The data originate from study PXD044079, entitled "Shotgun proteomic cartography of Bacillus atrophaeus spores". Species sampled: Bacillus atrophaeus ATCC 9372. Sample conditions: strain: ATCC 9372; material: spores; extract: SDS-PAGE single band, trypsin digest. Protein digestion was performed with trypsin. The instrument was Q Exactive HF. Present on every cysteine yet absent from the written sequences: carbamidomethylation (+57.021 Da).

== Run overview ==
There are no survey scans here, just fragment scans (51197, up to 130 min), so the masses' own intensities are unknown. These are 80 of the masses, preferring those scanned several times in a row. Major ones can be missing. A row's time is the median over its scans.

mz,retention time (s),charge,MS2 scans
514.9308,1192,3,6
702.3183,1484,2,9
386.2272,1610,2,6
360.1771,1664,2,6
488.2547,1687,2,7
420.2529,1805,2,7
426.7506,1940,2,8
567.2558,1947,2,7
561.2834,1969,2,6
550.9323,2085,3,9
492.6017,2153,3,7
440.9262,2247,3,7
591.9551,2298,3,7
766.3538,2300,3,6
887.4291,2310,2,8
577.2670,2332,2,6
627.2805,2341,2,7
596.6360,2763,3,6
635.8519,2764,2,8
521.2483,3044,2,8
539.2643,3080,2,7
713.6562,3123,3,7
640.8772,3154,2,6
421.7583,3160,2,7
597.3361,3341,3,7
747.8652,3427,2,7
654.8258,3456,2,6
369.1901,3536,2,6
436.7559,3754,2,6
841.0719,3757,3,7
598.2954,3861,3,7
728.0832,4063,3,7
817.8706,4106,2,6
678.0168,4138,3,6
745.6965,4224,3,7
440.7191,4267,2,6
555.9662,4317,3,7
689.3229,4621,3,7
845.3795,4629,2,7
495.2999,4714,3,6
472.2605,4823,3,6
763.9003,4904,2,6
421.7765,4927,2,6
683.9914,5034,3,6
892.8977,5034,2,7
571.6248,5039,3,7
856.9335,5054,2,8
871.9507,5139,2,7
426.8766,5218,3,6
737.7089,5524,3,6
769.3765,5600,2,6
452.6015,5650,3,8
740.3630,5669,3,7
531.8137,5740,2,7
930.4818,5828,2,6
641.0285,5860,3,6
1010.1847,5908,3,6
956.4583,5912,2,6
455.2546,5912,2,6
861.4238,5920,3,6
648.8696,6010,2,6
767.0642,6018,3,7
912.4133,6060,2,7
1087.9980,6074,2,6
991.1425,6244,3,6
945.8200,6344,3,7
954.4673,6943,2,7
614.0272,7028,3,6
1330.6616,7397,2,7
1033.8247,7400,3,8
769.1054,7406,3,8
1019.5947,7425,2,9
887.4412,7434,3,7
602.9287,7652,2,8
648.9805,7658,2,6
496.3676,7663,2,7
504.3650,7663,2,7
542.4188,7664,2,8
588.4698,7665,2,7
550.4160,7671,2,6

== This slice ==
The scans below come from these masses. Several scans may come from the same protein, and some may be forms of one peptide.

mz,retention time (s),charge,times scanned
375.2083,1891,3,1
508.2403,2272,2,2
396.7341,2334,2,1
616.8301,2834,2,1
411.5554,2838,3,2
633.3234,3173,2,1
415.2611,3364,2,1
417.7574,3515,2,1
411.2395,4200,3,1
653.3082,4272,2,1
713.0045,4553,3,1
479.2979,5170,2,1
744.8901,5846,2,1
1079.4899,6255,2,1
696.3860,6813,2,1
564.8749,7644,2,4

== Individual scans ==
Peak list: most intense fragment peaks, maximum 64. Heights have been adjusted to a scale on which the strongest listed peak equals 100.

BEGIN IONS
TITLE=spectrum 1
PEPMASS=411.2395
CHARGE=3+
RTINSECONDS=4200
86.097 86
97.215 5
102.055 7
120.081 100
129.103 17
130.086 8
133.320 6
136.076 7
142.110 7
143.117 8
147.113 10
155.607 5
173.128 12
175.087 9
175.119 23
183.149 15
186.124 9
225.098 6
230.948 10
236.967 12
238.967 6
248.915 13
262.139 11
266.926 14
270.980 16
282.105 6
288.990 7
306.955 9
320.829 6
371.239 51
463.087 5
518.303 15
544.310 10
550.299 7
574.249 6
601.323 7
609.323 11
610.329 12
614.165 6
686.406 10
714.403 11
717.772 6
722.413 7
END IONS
Peak assignments:
120.081: immonium F
86.097: immonium L/I
371.239: y3
175.119: y1
518.303: y4
714.403: b6
686.406: a6
186.124: y3++
102.055: immonium E
601.323: b5
Match: KIETELFPVR
Match probability: 90%
Also possible: none

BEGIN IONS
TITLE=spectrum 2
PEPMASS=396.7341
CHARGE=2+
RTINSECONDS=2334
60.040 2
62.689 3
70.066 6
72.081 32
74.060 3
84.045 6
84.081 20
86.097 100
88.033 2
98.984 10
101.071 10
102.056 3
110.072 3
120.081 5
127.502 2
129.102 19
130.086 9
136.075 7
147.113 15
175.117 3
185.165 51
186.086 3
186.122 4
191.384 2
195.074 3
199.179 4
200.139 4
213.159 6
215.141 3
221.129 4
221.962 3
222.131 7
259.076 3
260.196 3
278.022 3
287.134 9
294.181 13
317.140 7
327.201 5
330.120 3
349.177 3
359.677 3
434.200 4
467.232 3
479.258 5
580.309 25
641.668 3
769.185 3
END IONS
Peak assignments:
86.097: immonium L/I
185.165: a2
72.081: immonium V
580.309: y5
84.081: immonium K-NH3
129.102: y1-H2O
147.113: y1
294.181: y2
101.071: immonium Q
287.134: TGQ internal
130.086: y1-NH3
213.159: b2
84.045: immonium Q-NH3
120.081: immonium F
479.258: y4
434.200: TGQF internal
186.086: GQ internal
74.060: immonium T
Match: LVTGQFK
Match probability: 90%
Also possible: none

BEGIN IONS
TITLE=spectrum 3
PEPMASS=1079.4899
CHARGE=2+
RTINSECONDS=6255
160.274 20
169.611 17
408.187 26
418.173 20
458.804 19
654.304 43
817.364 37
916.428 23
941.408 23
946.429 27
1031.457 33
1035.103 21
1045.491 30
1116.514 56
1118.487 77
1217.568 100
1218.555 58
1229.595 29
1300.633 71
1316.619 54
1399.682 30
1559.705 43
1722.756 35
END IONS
Peak assignments:
1217.568: y10
1118.487: y9
1316.619: y11
654.304: y5
1559.705: y13
817.364: y6
1722.756: y14
1031.457: y8
916.428: y7
418.173: b5-H2O
Match: SAGGYYDQVVSDVYTDYQK
Match probability: 99%
Also possible: none

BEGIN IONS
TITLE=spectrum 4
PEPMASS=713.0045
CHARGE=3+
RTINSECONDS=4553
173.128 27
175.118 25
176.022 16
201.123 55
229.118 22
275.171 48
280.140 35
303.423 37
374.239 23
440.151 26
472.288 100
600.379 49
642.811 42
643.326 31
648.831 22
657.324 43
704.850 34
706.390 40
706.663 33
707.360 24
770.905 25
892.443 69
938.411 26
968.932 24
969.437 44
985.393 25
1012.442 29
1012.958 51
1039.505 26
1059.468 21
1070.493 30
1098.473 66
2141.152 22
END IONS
Peak assignments:
892.443: y9
1098.473: b9
201.123: b2
275.171: y3
969.437: b8
706.390: y7
1012.442: y18++
173.128: a2
1039.505: y10
968.932: y17++
374.239: y4
Match: ISYYRGDNEFGEGQFVAGK
Match probability: 90%
Also possible: none

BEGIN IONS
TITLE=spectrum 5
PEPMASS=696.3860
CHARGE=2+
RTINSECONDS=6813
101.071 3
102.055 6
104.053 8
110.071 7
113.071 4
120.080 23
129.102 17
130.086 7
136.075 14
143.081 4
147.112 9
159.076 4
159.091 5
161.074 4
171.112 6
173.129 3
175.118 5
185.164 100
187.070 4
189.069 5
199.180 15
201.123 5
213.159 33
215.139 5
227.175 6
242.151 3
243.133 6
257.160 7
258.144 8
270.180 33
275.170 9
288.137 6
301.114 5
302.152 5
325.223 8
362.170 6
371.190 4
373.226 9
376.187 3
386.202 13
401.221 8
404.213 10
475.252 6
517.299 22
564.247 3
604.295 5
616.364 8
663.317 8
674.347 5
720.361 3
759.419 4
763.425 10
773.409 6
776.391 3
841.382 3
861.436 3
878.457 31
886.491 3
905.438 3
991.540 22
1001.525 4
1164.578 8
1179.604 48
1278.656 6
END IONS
Peak assignments:
185.164: a2
1179.604: y10
213.159: b2
270.180: b3
878.457: y7
120.080: immonium F
991.540: y8
517.299: y4
129.102: y1-H2O
386.202: y3-H2O
763.425: y6
404.213: y3
373.226: a4
275.170: y2
147.112: y1
258.144: y2-NH3
104.053: immonium M
616.364: y5
401.221: b4
130.086: y1-NH3
257.160: y2-H2O
243.133: LE internal
1278.656: y11
362.170: DFV internal
475.252: IDFV internal
288.137: VGM internal
102.055: immonium E
215.139: LE-CO internal
189.069: GM internal
302.152: GMI internal
161.074: GM-CO internal
371.190: LEQ internal
101.071: immonium Q
776.391: b7
376.187: IDF internal
861.436: y7-NH3
Match: IVGMIDFVLEQK
Match probability: 99%
Also possible: none
Looks chimeric with: IIYDLVDVVEGR/2 at m/z 695.88, with y1 175.118, b2 227.175, y6 674.347, y7 773.409, y8 886.491, y9 1001.525, y10 1164.578

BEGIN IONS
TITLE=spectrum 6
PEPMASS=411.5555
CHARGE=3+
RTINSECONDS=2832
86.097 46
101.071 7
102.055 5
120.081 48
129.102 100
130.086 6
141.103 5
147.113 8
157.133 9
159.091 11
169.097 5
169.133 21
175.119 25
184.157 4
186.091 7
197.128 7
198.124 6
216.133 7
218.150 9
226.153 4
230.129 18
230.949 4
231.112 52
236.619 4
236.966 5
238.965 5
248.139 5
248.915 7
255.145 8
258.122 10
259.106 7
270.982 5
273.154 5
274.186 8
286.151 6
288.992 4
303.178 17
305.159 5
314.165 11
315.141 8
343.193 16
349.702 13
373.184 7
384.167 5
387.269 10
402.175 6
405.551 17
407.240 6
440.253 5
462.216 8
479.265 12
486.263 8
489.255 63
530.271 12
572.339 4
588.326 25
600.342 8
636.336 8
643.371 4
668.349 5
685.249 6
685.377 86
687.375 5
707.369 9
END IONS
Peak assignments:
685.377: y5
489.255: y3
120.081: immonium F
588.326: y4
175.119: y1
169.133: PV-CO internal
303.178: y2
405.551: prec-H2O+++
343.193: y5++
479.265: y8++
530.271: b5-H2O
314.165: b6-H2O++
159.091: immonium W
258.122: b2-H2O
255.145: GSK-H2O internal
315.141: b3-H2O
101.071: a1
216.133: SK internal
259.106: b2-NH3
197.128: PV internal
286.151: y2-NH3
402.175: b4-H2O
198.124: SK-H2O internal
407.240: y6++
273.154: GSK internal
668.349: y5-NH3
248.139: a2
305.159: a3
236.619: y3-NH3++
226.153: KP internal
Match: QFGSKPVWQR
Match probability: 99%
Also possible: none

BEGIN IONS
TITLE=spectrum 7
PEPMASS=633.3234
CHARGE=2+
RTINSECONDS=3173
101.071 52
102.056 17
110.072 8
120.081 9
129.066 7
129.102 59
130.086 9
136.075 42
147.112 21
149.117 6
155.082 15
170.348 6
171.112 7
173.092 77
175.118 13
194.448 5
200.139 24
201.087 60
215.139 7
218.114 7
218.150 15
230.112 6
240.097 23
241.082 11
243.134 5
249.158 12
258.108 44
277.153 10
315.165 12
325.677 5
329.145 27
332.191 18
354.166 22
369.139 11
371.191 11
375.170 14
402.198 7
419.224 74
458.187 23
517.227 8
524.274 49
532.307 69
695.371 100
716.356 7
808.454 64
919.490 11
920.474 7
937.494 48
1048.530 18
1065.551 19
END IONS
Peak assignments:
695.371: y6
173.092: a2
419.224: y4
532.307: y5
808.454: y7
201.087: b2
129.102: y1-H2O
101.071: immonium Q
524.274: y9-H2O++
937.494: y8
258.108: EQ internal
136.075: immonium Y
329.145: b3
200.139: y2-H2O
240.097: EQ-H2O internal
458.187: b4
147.112: y1
1065.551: y9
1048.530: y9-NH3
332.191: y3
102.056: immonium E
218.150: y2
249.158: LY-CO internal
315.165: y3-NH3
371.191: QEL internal
919.490: y8-H2O
277.153: LY internal
130.086: y1-NH3
402.198: y4-NH3
920.474: y8-NH3
215.139: EL-CO internal
230.112: EQ-CO internal
243.134: EL internal
Match: AEQELYLSNAK
Match probability: 99%
Also possible: none

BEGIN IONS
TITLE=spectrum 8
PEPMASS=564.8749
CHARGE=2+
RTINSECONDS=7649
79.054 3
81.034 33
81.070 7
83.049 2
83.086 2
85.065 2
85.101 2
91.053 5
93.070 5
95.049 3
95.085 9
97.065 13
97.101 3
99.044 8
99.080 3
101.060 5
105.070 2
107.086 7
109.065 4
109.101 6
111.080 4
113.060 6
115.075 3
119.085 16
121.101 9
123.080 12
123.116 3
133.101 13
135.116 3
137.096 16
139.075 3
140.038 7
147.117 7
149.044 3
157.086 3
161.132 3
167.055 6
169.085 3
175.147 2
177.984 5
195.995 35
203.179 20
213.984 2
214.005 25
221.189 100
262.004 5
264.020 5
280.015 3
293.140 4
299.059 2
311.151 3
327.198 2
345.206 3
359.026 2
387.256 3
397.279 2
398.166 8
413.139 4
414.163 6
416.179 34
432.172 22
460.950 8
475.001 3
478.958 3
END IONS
Peak assignments: none
Match: unknown

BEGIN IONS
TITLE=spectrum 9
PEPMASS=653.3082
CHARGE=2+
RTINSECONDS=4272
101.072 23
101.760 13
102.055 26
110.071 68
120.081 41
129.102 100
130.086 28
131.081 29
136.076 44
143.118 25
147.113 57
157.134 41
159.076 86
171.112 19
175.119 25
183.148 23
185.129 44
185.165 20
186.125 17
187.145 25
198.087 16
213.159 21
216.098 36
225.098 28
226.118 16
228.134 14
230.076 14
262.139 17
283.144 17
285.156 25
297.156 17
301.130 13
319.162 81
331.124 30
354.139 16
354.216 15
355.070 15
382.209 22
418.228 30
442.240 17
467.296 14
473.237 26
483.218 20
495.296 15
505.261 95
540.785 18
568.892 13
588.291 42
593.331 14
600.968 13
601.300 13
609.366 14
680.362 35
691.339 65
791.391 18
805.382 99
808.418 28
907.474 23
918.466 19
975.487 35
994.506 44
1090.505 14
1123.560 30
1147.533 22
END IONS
Peak assignments:
129.102: y1-H2O
805.382: y7
505.261: y5
159.076: b2
319.162: y3
691.339: y6
147.113: y1
216.098: b3
975.487: y9
418.228: y4
331.124: b4
131.081: a2
130.086: y1-NH3
285.156: GLN internal
143.118: GL-CO internal
1147.533: y11
483.218: b6-H2O
918.466: y8
171.112: GL internal
262.139: y2
198.087: b3-H2O
1090.505: y10
228.134: LN internal
230.076: GGD internal
301.130: NW internal
Match: TGGDGLNWSVGDK
Match probability: 99%
Also possible: none

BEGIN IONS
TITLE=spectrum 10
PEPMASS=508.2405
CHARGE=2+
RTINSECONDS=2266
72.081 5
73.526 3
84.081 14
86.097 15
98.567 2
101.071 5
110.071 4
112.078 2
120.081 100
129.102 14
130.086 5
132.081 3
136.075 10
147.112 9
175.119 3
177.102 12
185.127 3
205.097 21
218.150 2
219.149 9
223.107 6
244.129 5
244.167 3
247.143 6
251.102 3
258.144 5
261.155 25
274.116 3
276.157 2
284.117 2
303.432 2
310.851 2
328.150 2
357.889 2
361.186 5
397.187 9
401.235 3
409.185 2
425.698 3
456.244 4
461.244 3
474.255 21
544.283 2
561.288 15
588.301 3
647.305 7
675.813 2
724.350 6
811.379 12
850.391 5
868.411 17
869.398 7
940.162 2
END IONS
Peak assignments:
120.081: immonium F
474.255: y4
205.097: b2
868.411: y8
561.288: y5
84.081: immonium K-NH3
129.102: y1-H2O
811.379: y7
177.102: a2
136.075: immonium Y
397.187: y7-H2O++
147.112: y1
223.107: SY-CO internal
724.350: y6
258.144: y2-H2O
130.086: y1-NH3
850.391: y8-H2O
456.244: y4-H2O
251.102: SY internal
425.698: y8-H2O++
274.116: b3-H2O
328.150: PTE internal
276.157: y2
Match: FGSYSPTEK
Match probability: 99%
Also possible: none

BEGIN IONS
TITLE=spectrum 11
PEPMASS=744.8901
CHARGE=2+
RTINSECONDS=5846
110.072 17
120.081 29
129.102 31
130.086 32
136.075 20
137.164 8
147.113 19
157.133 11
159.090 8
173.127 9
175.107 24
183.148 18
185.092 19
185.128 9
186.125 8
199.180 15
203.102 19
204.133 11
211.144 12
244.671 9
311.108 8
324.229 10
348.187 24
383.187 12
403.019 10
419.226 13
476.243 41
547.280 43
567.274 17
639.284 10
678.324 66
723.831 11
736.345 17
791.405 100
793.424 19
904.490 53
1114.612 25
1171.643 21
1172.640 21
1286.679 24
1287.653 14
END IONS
Peak assignments:
791.405: y9
678.324: y8
904.490: y10
547.280: y7
476.243: y6
130.086: y1-NH3
129.102: y1-H2O
1114.612: y12
175.107: a2
348.187: y4
1286.679: y14
1172.640: y13 iso1
1171.643: y13
147.113: y1
203.102: b2
185.092: b2-H2O
183.148: PL-CO internal
567.274: b6-H2O
419.226: y5
211.144: PL internal
204.133: y2
324.229: PLL internal
Match: TTDGPLLLMAGAGSGK
Match probability: 99%
Also possible: none

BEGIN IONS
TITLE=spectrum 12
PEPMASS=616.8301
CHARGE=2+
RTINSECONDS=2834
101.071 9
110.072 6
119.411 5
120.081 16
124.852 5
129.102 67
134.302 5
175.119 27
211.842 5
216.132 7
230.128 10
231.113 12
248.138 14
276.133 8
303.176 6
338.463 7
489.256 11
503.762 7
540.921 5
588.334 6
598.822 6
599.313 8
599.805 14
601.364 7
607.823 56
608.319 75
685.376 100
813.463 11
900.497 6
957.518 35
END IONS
Same neutral mass as scan 6, in a different charge state and at about the same time. The peaks in common include scan 6's y1, y2, y3, y4 and y5.
Peak assignments:
685.376: y5
608.319: prec-NH3++
607.823: prec-H2O++
957.518: y8
175.119: y1
120.081: immonium F
248.138: a2
489.256: y3
813.463: y6
101.071: a1
276.133: b2
216.132: SK internal
900.497: y7
588.334: y4
303.176: y2
Match: QFGSKPVWQR
Match probability: 99%
Also possible: none

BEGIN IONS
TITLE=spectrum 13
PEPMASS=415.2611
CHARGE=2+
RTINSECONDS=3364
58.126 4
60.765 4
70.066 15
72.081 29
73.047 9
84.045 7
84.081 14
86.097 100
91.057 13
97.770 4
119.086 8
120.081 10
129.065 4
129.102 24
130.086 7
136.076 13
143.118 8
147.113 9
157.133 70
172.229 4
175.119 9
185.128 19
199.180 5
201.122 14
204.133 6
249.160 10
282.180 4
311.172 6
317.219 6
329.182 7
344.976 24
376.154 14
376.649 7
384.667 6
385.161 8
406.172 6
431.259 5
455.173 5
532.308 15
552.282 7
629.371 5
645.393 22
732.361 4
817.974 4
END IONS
Peak assignments:
86.097: immonium L/I
157.133: a2
129.102: y1-H2O
645.393: y6
185.128: b2
532.308: y5
84.081: immonium K-NH3
147.113: y1
329.182: LTN internal
130.086: y1-NH3
204.133: y2
317.219: y3
311.172: LTN-H2O internal
431.259: y4
Match: AILTNLGK
Match probability: 99%
Also possible: none

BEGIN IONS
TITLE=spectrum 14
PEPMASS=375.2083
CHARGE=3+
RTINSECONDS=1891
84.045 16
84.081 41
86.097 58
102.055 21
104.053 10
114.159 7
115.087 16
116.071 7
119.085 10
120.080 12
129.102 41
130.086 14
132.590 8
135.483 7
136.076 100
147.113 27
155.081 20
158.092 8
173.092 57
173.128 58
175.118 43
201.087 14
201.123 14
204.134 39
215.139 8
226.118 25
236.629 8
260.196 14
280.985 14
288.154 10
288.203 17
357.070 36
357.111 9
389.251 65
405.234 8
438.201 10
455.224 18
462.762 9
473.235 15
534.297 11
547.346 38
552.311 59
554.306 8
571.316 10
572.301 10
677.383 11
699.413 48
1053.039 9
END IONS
Peak assignments:
136.076: immonium Y
389.251: y3
552.311: y4
86.097: immonium L/I
175.118: y1
84.081: immonium K-NH3
226.118: b2-NH3
102.055: immonium E
455.224: b4-H2O
288.203: y2
84.045: immonium E-H2O
473.235: b4
534.297: y4-H2O
572.301: b5
158.092: y1-NH3
Match: KNETVYTIR
Match probability: 99%
Also possible: none

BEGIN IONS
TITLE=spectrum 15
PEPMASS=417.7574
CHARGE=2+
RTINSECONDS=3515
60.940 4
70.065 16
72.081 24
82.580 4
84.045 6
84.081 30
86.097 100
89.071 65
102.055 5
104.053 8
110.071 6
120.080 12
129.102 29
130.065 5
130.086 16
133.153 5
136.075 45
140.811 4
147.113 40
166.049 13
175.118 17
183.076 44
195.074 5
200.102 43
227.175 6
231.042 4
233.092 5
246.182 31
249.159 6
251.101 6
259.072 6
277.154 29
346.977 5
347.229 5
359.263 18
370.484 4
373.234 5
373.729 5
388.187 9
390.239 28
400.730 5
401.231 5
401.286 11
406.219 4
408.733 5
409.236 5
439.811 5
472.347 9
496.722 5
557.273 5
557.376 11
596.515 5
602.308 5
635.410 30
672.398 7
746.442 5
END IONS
Peak assignments:
86.097: immonium L/I
136.075: immonium Y
183.076: b2-NH3
200.102: b2
147.113: y1
246.182: y2
635.410: y5
84.081: immonium K-NH3
129.102: y1-H2O
277.154: YL internal
390.239: YLL internal
72.081: immonium V
359.263: y3
130.086: y1-NH3
472.347: y4
84.045: immonium Q-NH3
227.175: LL internal
249.159: YL-CO internal
746.442: y6-NH3
373.729: y6-NH3++
Match: AQYLLVK
Match probability: 99%
Also possible: none

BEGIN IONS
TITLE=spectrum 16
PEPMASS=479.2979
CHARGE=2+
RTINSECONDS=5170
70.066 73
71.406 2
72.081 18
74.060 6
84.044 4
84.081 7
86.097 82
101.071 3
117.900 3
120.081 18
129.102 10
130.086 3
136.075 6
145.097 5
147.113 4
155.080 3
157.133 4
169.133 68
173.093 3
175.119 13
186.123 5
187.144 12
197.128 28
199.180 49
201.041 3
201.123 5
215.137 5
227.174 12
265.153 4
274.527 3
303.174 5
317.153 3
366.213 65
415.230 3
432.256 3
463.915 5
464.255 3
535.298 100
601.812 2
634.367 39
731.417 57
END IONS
Peak assignments:
535.298: y5
86.097: immonium L/I
70.066: immonium P
169.133: PV-CO internal
366.213: y7++
731.417: y7
199.180: a2
634.367: y6
197.128: PV internal
72.081: immonium V
120.081: immonium F
175.119: y1
227.174: b2
Match: LLPVGGFVR
Match probability: 99%
Also possible: none

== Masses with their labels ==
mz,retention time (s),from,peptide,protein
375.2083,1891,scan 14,KNETVYTIR,Zinc metalloprotease (A0ABN3Z993)
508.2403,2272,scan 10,FGSYSPTEK,Zinc metalloprotease (A0ABN3Z993)
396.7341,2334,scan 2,LVTGQFK,Zinc metalloprotease (A0ABN3Z993)
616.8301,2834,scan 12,QFGSKPVWQR,Zinc metalloprotease (A0ABN3Z993)
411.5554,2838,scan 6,QFGSKPVWQR,Zinc metalloprotease (A0ABN3Z993)
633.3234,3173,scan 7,AEQELYLSNAK,ATP-dependent DNA helicase (A0ABM5LTI3)
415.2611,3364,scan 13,AILTNLGK,Zinc metalloprotease (A0ABN3Z993)
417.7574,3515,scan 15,AQYLLVK,ATP-dependent DNA helicase (A0ABM5LTI3)
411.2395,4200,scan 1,KIETELFPVR,YbfE (A0ABN3ZL29)
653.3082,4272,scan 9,TGGDGLNWSVGDK,ATP-dependent DNA helicase (A0ABM5LTI3)
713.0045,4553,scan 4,ISYYRGDNEFGEGQFVAGK,ATP-dependent DNA helicase (A0ABM5LTI3)
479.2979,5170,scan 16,LLPVGGFVR,Zinc metalloprotease (A0ABN3Z993)
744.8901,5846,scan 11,TTDGPLLLMAGAGSGK,ATP-dependent DNA helicase (A0ABM5LTI3)
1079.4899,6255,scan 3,SAGGYYDQVVSDVYTDYQK,ATP-dependent DNA helicase (A0ABM5LTI3)
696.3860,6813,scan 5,IVGMIDFVLEQK,YbfE (A0ABN3ZL29)
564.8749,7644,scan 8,unlabelled,-

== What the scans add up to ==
- Scans 1 and 5: 2 peptides of YbfE (BATR1942_19735, A0ABN3ZL29). These scans cover residues 14-23 and 124-135 of its 142 residues.
- Scans 2, 6, 10, 12, 13, 14 and 16: 6 peptides of Zinc metalloprotease (BATR1942_06080, A0ABN3Z993). These scans cover residues 49-66, 160-169, 281-289 and 308-322 of its 420 residues.
- Scans 3, 4, 7, 9, 11 and 15: 6 peptides of ATP-dependent DNA helicase (BATR1942_00835, A0ABM5LTI3). These scans cover residues 22-37, 164-182, 231-237, 321-339, 612-622 and 681-693 of its 739 residues.